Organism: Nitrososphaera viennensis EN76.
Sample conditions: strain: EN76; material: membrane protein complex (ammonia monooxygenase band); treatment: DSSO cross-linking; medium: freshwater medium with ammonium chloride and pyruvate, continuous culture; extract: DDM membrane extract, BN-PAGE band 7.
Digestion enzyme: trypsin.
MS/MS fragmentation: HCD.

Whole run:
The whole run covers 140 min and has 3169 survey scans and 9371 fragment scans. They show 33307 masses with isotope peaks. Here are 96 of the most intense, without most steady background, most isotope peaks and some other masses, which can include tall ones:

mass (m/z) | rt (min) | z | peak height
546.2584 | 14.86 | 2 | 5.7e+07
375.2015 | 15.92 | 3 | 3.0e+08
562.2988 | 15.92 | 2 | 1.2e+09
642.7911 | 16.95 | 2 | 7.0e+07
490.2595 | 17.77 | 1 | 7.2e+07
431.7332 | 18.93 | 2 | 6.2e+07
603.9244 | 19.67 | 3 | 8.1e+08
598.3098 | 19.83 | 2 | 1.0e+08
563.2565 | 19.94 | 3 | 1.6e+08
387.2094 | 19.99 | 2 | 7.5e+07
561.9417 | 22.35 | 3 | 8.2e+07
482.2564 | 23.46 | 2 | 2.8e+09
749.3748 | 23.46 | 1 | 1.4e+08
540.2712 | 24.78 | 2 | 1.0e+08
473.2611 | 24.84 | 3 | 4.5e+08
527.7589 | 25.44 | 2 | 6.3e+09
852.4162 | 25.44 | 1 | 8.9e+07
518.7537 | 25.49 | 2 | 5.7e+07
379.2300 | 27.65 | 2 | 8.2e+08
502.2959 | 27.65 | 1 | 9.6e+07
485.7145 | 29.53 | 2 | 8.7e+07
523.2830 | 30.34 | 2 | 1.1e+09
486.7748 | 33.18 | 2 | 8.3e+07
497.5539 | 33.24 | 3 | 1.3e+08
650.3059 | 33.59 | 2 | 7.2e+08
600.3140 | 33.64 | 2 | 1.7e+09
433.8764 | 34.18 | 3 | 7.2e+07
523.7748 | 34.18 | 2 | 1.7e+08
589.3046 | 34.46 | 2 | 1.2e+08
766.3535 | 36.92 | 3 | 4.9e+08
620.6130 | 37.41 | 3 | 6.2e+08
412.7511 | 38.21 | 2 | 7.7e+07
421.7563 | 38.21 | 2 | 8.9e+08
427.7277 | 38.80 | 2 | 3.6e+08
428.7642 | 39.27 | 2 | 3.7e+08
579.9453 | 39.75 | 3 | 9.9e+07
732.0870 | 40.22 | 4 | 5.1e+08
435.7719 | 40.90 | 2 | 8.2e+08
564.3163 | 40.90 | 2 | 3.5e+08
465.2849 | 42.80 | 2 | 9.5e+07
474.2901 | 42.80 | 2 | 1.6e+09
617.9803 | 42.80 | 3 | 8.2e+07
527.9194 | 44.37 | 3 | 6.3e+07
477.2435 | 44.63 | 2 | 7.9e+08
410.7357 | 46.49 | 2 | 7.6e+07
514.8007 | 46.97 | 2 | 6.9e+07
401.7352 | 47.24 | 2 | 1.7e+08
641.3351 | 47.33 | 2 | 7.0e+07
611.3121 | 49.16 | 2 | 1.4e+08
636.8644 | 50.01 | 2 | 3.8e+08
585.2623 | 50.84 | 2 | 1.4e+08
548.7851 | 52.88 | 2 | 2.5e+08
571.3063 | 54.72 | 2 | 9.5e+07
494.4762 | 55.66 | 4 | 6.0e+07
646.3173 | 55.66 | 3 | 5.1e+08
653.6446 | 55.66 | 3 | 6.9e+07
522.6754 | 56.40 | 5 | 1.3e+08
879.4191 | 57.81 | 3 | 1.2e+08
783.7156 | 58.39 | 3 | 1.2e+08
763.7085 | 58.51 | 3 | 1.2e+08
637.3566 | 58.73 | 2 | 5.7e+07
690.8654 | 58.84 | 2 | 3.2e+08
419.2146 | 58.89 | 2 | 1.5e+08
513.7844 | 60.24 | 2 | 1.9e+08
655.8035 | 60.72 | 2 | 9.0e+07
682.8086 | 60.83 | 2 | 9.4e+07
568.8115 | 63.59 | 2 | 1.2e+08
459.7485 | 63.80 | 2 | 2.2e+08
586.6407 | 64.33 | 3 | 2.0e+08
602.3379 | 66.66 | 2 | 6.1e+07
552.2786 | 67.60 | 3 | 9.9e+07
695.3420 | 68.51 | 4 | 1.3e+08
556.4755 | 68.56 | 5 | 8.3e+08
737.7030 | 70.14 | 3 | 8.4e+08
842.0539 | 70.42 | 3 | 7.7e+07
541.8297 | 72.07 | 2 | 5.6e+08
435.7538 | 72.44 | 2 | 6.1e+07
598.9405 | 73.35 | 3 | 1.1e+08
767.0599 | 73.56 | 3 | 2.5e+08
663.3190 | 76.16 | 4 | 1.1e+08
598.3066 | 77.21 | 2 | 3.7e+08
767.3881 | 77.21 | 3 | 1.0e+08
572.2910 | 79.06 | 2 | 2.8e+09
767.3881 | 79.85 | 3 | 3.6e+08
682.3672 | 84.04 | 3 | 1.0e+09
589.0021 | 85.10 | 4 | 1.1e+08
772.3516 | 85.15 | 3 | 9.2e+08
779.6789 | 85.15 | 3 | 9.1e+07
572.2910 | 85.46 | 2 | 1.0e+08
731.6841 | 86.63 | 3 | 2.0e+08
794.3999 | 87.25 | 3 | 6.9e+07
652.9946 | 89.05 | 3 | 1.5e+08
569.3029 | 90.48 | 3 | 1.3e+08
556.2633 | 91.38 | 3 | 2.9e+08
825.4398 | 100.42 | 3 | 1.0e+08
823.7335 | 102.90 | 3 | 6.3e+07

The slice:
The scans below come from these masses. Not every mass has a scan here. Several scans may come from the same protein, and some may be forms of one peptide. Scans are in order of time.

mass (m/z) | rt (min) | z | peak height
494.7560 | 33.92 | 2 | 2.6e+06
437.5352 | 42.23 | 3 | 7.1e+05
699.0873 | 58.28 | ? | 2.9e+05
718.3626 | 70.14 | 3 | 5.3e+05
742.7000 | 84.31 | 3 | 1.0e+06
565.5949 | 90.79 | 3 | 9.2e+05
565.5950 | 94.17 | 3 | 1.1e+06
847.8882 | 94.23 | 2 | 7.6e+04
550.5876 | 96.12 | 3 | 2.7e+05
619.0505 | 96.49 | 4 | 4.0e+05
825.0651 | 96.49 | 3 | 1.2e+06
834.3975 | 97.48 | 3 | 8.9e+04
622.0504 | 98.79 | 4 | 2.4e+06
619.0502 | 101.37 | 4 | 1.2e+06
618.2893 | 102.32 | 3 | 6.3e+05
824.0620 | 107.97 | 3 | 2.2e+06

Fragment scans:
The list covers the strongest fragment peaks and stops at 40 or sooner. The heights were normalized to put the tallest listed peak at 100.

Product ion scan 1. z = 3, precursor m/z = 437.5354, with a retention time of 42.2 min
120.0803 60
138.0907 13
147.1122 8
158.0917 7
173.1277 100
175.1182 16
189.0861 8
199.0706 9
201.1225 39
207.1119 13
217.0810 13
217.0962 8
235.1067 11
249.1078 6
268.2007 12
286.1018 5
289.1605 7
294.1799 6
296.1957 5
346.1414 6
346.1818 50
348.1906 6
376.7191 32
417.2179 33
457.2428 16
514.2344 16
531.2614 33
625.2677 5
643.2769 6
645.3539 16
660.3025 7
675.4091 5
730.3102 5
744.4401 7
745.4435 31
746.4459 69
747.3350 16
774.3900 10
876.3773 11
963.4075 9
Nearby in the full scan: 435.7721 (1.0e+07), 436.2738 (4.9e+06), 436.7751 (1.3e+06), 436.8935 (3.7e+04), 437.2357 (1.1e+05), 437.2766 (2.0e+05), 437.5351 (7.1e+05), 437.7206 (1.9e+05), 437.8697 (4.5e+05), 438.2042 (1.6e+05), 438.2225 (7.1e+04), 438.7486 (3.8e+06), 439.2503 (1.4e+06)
What each peak is:
175.1182 → y1 +R
289.1605 → y2 +N
346.1818 → y3 +G
417.2179 → y4 +A
531.2614 → y5 +N
660.3025 → y6 +E
747.3350 → y7 +S
876.3773 → y8 +E
963.4075 → y9 +S
201.1225 → b2 +SL
348.1906 → b3 +F
158.0917 → y1-NH3
514.2344 → y5-NH3
643.2769 → y6-NH3
730.3102 → y7-NH3
173.1277 → a2
189.0861 → int(SE-CO)
199.0706 → int(SE-H2O)
207.1119 → int(FS-CO)
217.0810 → int(SE)
217.0962 → int(FS-H2O)
235.1067 → int(FS)
120.0803 → imm F
Peptide: SLFSESENAGNR
Chance of being right: 0.99

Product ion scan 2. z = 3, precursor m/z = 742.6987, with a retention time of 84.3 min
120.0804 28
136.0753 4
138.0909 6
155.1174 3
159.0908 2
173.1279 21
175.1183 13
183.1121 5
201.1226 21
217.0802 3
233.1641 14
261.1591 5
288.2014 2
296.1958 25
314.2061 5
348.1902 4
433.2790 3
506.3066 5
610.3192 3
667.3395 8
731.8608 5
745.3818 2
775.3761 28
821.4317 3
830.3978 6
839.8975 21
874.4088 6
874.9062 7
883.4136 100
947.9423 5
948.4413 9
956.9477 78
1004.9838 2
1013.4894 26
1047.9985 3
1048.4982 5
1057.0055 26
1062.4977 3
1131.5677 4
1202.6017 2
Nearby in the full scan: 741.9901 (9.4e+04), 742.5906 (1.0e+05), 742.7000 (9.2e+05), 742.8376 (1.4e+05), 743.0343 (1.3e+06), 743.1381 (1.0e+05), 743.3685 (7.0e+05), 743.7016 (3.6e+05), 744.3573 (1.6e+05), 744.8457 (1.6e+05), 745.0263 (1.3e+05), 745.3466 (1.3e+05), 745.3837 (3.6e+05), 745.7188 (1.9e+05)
What each peak is:
175.1183 → y1 +R
506.3066 → y4 +FLA
821.4317 → y6 +WE
610.3192 → y10++
667.3395 → y11++ +N
731.8608 → y12++ +E
775.3761 → y13++ +S
839.8975 → y14++ +E
883.4136 → y15++ +S
956.9477 → y16++ +F
1013.4894 → y17++ +L
1057.0055 → y18++ +S
201.1226 → b2 +LS
314.2061 → b3 +L
1131.5677 → y9-NH3
1202.6017 → y10-NH3
874.4088 → y15-H2O++
874.9062 → y15-NH3++
947.9423 → y16-H2O++
948.4413 → y16-NH3++
1004.9838 → y17-NH3++
1047.9985 → y18-H2O++
1048.4982 → y18-NH3++
183.1121 → b2-H2O
296.1958 → b3-H2O
173.1279 → a2
217.0802 → int(SE)
233.1641 → int(LF-CO)
261.1591 → int(LF)
348.1902 → int(SLF)
120.0804 → imm F
159.0908 → imm W
Peptide: LSLFSESENAGNRWEFLAR
Chance of being right: 0.99

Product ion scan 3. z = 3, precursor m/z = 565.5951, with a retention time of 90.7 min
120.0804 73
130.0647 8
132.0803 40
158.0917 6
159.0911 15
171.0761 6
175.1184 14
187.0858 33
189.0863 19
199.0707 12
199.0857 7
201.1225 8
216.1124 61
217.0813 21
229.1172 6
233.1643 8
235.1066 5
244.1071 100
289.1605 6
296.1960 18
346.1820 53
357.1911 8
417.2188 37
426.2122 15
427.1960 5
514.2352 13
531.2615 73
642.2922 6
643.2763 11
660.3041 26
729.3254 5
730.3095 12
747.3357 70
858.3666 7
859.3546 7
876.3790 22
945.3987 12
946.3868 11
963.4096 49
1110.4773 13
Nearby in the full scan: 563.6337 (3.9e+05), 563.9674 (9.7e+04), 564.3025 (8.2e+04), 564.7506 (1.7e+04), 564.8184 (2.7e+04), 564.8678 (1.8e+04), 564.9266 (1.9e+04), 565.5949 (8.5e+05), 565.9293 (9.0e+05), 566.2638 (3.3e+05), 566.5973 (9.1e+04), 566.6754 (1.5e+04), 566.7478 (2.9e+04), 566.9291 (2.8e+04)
Compared with scan 1, the neutral mass is about 384.18 Da heavier. The peaks in common include scan 1's y2, y3, y4, y5, y6, y7, y8 and y9.
What each peak is:
175.1184 → y1 +R
289.1605 → y2 +N
346.1820 → y3 +G
417.2188 → y4 +A
531.2615 → y5 +N
660.3041 → y6 +E
747.3357 → y7 +S
876.3790 → y8 +E
963.4096 → y9 +S
1110.4773 → y10 +F
244.1071 → b2 +GW
357.1911 → b3 +L
158.0917 → y1-NH3
514.2352 → y5-NH3
642.2922 → y6-H2O
643.2763 → y6-NH3
729.3254 → y7-H2O
730.3095 → y7-NH3
858.3666 → y8-H2O
859.3546 → y8-NH3
945.3987 → y9-H2O
946.3868 → y9-NH3
216.1124 → a2
189.0863 → int(SE-CO)
199.0707 → int(SE-H2O)
201.1225 → int(LS[Formyl]-CO)
217.0813 → int(SE)
229.1172 → int(LS[Formyl])
235.1066 → int(FS)
120.0804 → imm F
159.0911 → imm W
Peptide: GWLS[Formyl]LFSESENAGNR
Chance of being right: 0.55

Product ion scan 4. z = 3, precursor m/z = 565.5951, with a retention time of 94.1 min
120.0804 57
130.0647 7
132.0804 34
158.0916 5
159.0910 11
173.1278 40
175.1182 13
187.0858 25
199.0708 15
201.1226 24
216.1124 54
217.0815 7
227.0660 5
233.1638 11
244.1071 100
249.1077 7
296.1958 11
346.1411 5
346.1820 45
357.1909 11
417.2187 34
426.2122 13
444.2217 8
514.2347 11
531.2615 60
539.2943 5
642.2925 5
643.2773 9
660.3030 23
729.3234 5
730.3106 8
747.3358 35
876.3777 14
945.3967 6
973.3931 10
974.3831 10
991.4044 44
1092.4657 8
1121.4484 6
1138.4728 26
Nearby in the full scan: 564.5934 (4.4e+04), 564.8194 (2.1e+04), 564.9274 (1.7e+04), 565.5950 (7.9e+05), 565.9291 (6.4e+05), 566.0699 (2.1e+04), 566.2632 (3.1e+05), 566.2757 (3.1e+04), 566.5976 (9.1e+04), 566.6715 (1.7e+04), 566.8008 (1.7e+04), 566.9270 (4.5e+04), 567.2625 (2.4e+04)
Relative to scan 1, this peptide measures about 384.18 Da heavier. Recurring here: scan 1's y1, y3, y4, y5, y6, y7 and y8.
What each peak is:
175.1182 → y1 +R
346.1820 → y3 +GN
417.2187 → y4 +A
531.2615 → y5 +N
660.3030 → y6 +E
747.3358 → y7 +S
876.3777 → y8 +E
991.4044 → y9 +S[Formyl]
1138.4728 → y10 +F
244.1071 → b2 +GW
357.1909 → b3 +L
444.2217 → b4 +S
158.0916 → y1-NH3
514.2347 → y5-NH3
642.2925 → y6-H2O
643.2773 → y6-NH3
729.3234 → y7-H2O
730.3106 → y7-NH3
973.3931 → y9-H2O
974.3831 → y9-NH3
1121.4484 → y10-NH3
426.2122 → b4-H2O
539.2943 → b5-H2O
216.1124 → a2
173.1278 → int(LS-CO)
199.0708 → int(ES-H2O)
201.1226 → int(LS)
217.0815 → int(ES)
120.0804 → imm F
159.0910 → imm W
Peptide: GWLSLFS[Formyl]ESENAGNR
Chance of being right: 0.90

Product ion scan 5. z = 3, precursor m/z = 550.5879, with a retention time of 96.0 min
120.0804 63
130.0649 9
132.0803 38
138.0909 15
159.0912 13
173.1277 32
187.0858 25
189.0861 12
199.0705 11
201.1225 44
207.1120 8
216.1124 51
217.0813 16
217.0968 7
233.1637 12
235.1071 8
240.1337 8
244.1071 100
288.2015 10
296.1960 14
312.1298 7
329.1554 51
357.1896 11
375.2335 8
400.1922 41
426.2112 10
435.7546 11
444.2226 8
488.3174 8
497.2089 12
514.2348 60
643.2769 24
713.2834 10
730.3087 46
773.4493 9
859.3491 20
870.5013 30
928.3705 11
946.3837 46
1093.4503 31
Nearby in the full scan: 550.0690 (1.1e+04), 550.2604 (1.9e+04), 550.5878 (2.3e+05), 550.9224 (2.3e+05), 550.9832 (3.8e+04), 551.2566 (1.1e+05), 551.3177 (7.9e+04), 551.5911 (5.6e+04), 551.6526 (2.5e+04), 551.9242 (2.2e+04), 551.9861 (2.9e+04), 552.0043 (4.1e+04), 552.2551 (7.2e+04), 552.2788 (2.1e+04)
Relative to scan 4, this peptide measures about 45.02 Da lighter. Recurring here: scan 4's b2, b3 and b4. Shifted by that mass: scan 4's y9 to 946.3837, y10 to 1093.4503.
What each peak is:
329.1554 → y3 +GN[Ammonia-loss]R
400.1922 → y4 +A
514.2348 → y5 +N
643.2769 → y6 +E
730.3087 → y7 +S
859.3491 → y8 +E
946.3837 → y9 +S
1093.4503 → y10 +F
244.1071 → b2 +GW
357.1896 → b3 +L
444.2226 → b4 +S
312.1298 → y3-NH3
497.2089 → y5-NH3
713.2834 → y7-NH3
928.3705 → y9-H2O
426.2112 → b4-H2O
216.1124 → a2
173.1277 → int(LS-CO)
189.0861 → int(SE-CO)
199.0705 → int(SE-H2O)
201.1225 → int(LS)
207.1120 → int(FS-CO)
217.0813 → int(SE)
217.0968 → int(FS-H2O)
235.1071 → int(FS)
120.0804 → imm F
159.0912 → imm W
Peptide: GWLSLFSESENAGN[Ammonia-loss]R
Chance of being right: 0.70

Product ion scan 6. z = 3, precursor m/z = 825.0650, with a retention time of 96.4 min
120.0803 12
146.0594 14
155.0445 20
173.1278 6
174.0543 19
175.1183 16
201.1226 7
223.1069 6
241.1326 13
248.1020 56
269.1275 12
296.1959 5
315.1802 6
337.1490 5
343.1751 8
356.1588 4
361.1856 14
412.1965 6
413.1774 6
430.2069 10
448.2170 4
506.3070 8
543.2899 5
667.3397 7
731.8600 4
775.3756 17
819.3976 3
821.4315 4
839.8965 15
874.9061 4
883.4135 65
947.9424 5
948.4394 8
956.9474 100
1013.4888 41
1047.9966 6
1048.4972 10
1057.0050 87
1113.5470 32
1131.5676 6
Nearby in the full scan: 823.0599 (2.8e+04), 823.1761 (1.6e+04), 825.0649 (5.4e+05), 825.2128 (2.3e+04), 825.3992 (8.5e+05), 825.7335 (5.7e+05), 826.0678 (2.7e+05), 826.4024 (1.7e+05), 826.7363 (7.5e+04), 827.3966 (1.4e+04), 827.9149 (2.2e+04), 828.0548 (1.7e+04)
Compared with scan 2, this peptide measures about 247.10 Da heavier. Recurring here: that scan's y11++, y12++, y13++, y14++, y15++, y16++, y17++ and y18++. Shifted by that mass: scan 2's b2 to 448.2170 (b4 here).
What each peak is:
175.1183 → y1 +R
506.3070 → y4 +FLA
821.4315 → y6 +WE
667.3397 → y11++
731.8600 → y12++ +E
775.3756 → y13++ +S
839.8965 → y14++ +E
883.4135 → y15++ +S
956.9474 → y16++ +F
1013.4888 → y17++ +L
1057.0050 → y18++ +S
1113.5470 → y19++ +L
248.1020 → b2 +GW[Trp->Kynurenin]
361.1856 → b3 +L
448.2170 → b4 +S
1131.5676 → y9-NH3
874.9061 → y15-NH3++
947.9424 → y16-H2O++
948.4394 → y16-NH3++
1047.9966 → y18-H2O++
1048.4972 → y18-NH3++
343.1751 → b3-H2O
430.2069 → b4-H2O
543.2899 → b5-H2O
173.1278 → int(LS-CO)
201.1226 → int(LS)
120.0803 → imm F
Peptide: GW[Trp->Kynurenin]LSLFSESENAGNRWEFLAR
Chance of being right: 0.90

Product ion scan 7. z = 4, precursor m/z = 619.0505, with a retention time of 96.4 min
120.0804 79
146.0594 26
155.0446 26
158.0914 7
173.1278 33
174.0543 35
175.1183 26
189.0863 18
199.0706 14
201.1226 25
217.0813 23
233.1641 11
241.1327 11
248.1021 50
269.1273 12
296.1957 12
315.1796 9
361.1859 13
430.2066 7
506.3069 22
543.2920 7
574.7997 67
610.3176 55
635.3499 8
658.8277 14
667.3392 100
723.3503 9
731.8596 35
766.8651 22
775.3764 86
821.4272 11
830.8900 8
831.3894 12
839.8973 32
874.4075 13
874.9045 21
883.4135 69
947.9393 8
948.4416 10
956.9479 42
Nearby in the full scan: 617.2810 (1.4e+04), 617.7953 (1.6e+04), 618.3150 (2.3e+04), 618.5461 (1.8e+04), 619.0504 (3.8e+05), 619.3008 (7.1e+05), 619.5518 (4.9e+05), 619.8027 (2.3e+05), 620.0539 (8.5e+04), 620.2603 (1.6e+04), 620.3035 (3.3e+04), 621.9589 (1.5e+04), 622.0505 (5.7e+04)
Same neutral mass as scan 6, at another charge and at about the same time. Recurring here: scan 6's y4, y6, y11++, y12++, y13++, y14++, y15++ and y16++.
What each peak is:
175.1183 → y1 +R
506.3069 → y4 +FLA
635.3499 → y5 +E
821.4272 → y6 +W
574.7997 → y9++ +GNR
610.3176 → y10++ +A
667.3392 → y11++ +N
731.8596 → y12++ +E
775.3764 → y13++ +S
839.8973 → y14++ +E
883.4135 → y15++ +S
956.9479 → y16++ +F
248.1021 → b2 +GW[Trp->Kynurenin]
361.1859 → b3 +L
158.0914 → y1-NH3
658.8277 → y11-NH3++
723.3503 → y12-NH3++
766.8651 → y13-NH3++
830.8900 → y14-H2O++
831.3894 → y14-NH3++
874.4075 → y15-H2O++
874.9045 → y15-NH3++
947.9393 → y16-H2O++
948.4416 → y16-NH3++
430.2066 → b4-H2O
543.2920 → b5-H2O
173.1278 → int(LS-CO)
189.0863 → int(SE-CO)
199.0706 → int(SE-H2O)
201.1226 → int(LS)
217.0813 → int(SE)
120.0804 → imm F
Peptide: GW[Trp->Kynurenin]LSLFSESENAGNRWEFLAR
Chance of being right: 0.90

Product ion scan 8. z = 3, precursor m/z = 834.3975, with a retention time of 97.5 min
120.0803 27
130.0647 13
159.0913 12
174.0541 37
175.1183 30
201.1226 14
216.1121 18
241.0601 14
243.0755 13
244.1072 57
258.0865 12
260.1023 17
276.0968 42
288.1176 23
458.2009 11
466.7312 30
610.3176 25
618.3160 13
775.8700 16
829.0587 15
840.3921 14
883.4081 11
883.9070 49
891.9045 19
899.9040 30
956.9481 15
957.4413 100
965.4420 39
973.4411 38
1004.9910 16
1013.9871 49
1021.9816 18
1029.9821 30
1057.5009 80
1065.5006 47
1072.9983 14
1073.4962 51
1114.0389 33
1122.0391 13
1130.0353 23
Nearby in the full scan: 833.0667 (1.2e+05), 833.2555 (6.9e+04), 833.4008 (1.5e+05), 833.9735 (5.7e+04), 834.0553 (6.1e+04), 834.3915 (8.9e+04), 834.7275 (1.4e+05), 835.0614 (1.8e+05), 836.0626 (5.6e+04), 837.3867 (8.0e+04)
What each peak is:
175.1183 → y1 +R
610.3176 → y10++
883.4081 → y15++
956.9481 → y16++ +F
276.0968 → b2 +GW[Dioxidation]
618.3160 → y5-NH3
258.0865 → b2-H2O
458.2009 → b4-H2O
120.0803 → imm F
159.0913 → imm W
Peptide: GW[Dioxidation]LSLFSESENAGNRWEFLAR
Chance of being right: 0.30

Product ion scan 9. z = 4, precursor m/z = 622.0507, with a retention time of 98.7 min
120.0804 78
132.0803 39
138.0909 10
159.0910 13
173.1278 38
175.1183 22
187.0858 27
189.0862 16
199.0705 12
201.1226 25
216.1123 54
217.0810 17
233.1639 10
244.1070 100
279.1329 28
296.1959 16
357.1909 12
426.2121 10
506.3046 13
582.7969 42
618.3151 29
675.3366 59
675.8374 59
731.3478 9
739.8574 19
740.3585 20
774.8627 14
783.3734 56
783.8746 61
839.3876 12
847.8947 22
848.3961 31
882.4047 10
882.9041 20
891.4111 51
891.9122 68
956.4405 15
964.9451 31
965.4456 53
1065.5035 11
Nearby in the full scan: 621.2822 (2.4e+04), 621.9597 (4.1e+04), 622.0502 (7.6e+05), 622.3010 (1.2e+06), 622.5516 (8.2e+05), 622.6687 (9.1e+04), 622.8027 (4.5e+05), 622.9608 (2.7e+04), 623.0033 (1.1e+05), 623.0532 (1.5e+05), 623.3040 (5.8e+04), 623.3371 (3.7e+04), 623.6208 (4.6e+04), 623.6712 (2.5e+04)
Compared with scan 2, the neutral mass is about 259.10 Da heavier. Shared peaks include scan 2's y1 and y4. Shifted by that mass, divided by the ion's charge: scan 2's y10++ to 739.8574 (y12++ here).
What each peak is:
175.1183 → y1 +R
506.3046 → y4 +FLA
582.7969 → y9++
618.3151 → y10++ +A
675.3366 → y11++ +N
739.8574 → y12++ +E
783.3734 → y13++ +S
847.8947 → y14++ +E
891.4111 → y15++ +S
964.9451 → y16++ +F
244.1070 → b2 +GW
357.1909 → b3 +L
731.3478 → y12-NH3++
774.8627 → y13-NH3++
839.3876 → y14-NH3++
882.4047 → y15-H2O++
882.9041 → y15-NH3++
426.2121 → b4-H2O
216.1123 → a2
173.1278 → int(LS-CO)
189.0862 → int(SE-CO)
199.0705 → int(SE-H2O)
201.1226 → int(LS)
217.0810 → int(SE)
120.0804 → imm F
159.0910 → imm W
675.8374 → y11++ isotope
740.3585 → y12++ isotope
783.8746 → y13++ isotope
848.3961 → y14++ isotope
891.9122 → y15++ isotope
965.4456 → y16++ isotope
Peptide: GWLSLFSESENAGNRW[Oxidation]EFLAR
Chance of being right: 0.70

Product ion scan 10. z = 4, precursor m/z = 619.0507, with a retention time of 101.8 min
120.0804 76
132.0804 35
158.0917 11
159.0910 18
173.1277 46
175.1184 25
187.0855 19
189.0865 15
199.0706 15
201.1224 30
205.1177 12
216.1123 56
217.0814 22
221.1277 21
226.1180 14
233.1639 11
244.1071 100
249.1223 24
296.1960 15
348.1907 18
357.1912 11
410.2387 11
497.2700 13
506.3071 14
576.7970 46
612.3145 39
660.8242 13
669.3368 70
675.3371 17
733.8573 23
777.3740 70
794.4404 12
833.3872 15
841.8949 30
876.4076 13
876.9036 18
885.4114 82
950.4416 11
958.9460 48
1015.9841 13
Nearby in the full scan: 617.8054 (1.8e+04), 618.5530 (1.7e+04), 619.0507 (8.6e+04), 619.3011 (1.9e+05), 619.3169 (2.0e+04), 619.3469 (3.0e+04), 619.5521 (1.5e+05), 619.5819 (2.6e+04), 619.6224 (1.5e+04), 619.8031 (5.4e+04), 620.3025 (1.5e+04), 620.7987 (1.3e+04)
Against scan 2, this peptide measures about 247.10 Da heavier. Recurring here: scan 2's y1 and y4. Moved by the same mass, divided by the ion's charge: scan 2's y10++ to 733.8573 (y12++ here).
What each peak is:
175.1184 → y1 +R
506.3071 → y4 +FLA
576.7970 → y9++
612.3145 → y10++ +A
669.3368 → y11++ +N
733.8573 → y12++ +E
777.3740 → y13++ +S
841.8949 → y14++ +E
885.4114 → y15++ +S
958.9460 → y16++ +F
244.1071 → b2 +GW
357.1912 → b3 +L
158.0917 → y1-NH3
660.8242 → y11-NH3++
833.3872 → y14-NH3++
876.4076 → y15-H2O++
876.9036 → y15-NH3++
216.1123 → a2
173.1277 → int(LS-CO)
189.0865 → int(SE-CO)
199.0706 → int(SE-H2O)
201.1224 → int(LS)
217.0814 → int(SE)
348.1907 → int(SLF)
120.0804 → imm F
159.0910 → imm W
Peptide: GWLSLFSESENAGNRW[Trp->Kynurenin]EFLAR
Chance of being right: 0.85

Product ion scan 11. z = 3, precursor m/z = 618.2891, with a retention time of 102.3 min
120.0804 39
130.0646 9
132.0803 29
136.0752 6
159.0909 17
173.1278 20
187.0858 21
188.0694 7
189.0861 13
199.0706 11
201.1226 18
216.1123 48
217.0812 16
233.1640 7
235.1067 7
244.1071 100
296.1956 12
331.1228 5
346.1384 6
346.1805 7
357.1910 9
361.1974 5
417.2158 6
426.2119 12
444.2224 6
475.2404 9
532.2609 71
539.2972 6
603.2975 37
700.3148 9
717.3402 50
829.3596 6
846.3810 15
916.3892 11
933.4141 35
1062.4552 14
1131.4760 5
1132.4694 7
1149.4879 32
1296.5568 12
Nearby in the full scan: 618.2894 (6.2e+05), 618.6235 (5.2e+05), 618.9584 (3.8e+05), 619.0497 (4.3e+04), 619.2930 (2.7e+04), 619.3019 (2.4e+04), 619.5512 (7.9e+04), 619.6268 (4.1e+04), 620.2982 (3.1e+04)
Compared with scan 4, the neutral mass is about 158.08 Da heavier. Shared peaks include scan 4's b2, b3 and b4. Shifted by that mass: that scan's y9 to 1149.4879 (y10 here), y10 to 1296.5568 (y11 here).
What each peak is:
361.1974 → y2 +RW
475.2404 → y3 +N
532.2609 → y4 +G
603.2975 → y5 +A
717.3402 → y6 +N
846.3810 → y7 +E
933.4141 → y8 +S
1062.4552 → y9 +E
1149.4879 → y10 +S
1296.5568 → y11 +F
244.1071 → b2 +GW
357.1910 → b3 +L
444.2224 → b4 +S
187.0858 → y1-H2O
700.3148 → y6-NH3
829.3596 → y7-NH3
916.3892 → y8-NH3
1131.4760 → y10-H2O
1132.4694 → y10-NH3
426.2119 → b4-H2O
539.2972 → b5-H2O
216.1123 → a2
173.1278 → int(LS-CO)
189.0861 → int(SE-CO)
199.0706 → int(SE-H2O)
201.1226 → int(LS)
217.0812 → int(SE)
235.1067 → int(FS)
331.1228 → int(SEN)
120.0804 → imm F
159.0909 → imm W
Peptide: GWLSLFSESENAGNRW
Chance of being right: 0.99

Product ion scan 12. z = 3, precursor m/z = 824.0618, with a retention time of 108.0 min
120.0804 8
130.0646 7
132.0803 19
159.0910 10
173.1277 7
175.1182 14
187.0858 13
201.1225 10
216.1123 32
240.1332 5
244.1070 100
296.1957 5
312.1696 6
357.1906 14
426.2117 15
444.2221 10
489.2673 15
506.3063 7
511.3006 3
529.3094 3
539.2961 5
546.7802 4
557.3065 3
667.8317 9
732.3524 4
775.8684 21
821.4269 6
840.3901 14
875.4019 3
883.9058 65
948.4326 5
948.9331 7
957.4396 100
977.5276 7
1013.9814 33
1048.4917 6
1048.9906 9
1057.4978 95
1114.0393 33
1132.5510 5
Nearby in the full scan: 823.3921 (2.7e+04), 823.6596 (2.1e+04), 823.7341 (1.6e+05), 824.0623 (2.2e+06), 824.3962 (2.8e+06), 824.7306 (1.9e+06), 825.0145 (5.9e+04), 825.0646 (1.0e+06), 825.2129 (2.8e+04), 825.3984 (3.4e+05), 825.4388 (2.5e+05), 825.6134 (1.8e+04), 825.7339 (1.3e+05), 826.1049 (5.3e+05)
Relative to scan 7, the neutral mass is about 3.01 Da lighter. Recurring here: that scan's y1, y4 and y6.
What each peak is:
175.1182 → y1 +R
506.3063 → y4 +FLA
821.4269 → y6 +WE
977.5276 → y7 +R
489.2673 → y7++
546.7802 → y8++ +N[Deamidated]
667.8317 → y11++ +NAG
732.3524 → y12++ +E
775.8684 → y13++ +S
840.3901 → y14++ +E
883.9058 → y15++ +S
957.4396 → y16++ +F
1013.9814 → y17++ +L
1057.4978 → y18++ +S
1114.0393 → y19++ +L
244.1070 → b2 +GW
357.1906 → b3 +L
444.2221 → b4 +S
557.3065 → b5 +L
1132.5510 → y9-NH3
948.4326 → y16-H2O++
948.9331 → y16-NH3++
1048.4917 → y18-H2O++
1048.9906 → y18-NH3++
426.2117 → b4-H2O
539.2961 → b5-H2O
216.1123 → a2
529.3094 → a5
173.1277 → int(LS-CO)
201.1225 → int(LS)
120.0804 → imm F
159.0910 → imm W
Peptide: GWLSLFSESENAGN[Deamidated]RWEFLAR
Chance of being right: 0.99

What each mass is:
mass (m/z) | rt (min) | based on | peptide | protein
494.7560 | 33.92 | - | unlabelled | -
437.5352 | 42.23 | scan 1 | SLFSESENAGNR | amoB
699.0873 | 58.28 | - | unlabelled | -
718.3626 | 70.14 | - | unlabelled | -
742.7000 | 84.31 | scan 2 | LSLFSESENAGNRWEFLAR | amoB
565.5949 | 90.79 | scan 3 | GWLS[Formyl]LFSESENAGNR (uncertain) | amoB, if the peptide is right
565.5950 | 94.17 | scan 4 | GWLSLFS[Formyl]ESENAGNR | amoB
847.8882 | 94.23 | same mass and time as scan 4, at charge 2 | GWLSLFS[Formyl]ESENAGNR | amoB
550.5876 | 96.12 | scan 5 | GWLSLFSESENAGN[Ammonia-loss]R (uncertain) | amoB, if the peptide is right
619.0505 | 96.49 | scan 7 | GW[Trp->Kynurenin]LSLFSESENAGNRWEFLAR | amoB
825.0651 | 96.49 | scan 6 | GW[Trp->Kynurenin]LSLFSESENAGNRWEFLAR | amoB
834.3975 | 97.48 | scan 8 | GW[Dioxidation]LSLFSESENAGNRWEFLAR (only a guess) | amoB, if the peptide is right
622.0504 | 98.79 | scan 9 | GWLSLFSESENAGNRW[Oxidation]EFLAR (uncertain) | amoB, if the peptide is right
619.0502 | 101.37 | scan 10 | GWLSLFSESENAGNRW[Trp->Kynurenin]EFLAR | amoB
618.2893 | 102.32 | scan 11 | GWLSLFSESENAGNRW | amoB
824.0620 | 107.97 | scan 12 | GWLSLFSESENAGN[Deamidated]RWEFLAR | amoB

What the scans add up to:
- Scans 1, 2, 4, 6, 7, 10, 11 and 12: 5 peptides of Ammonia monooxygenase subunit B (amoB, A0A060HVN7). These scans cover residues 76-96 of its 185 residues. Scans 3, 5, 8 and 9 may belong here too.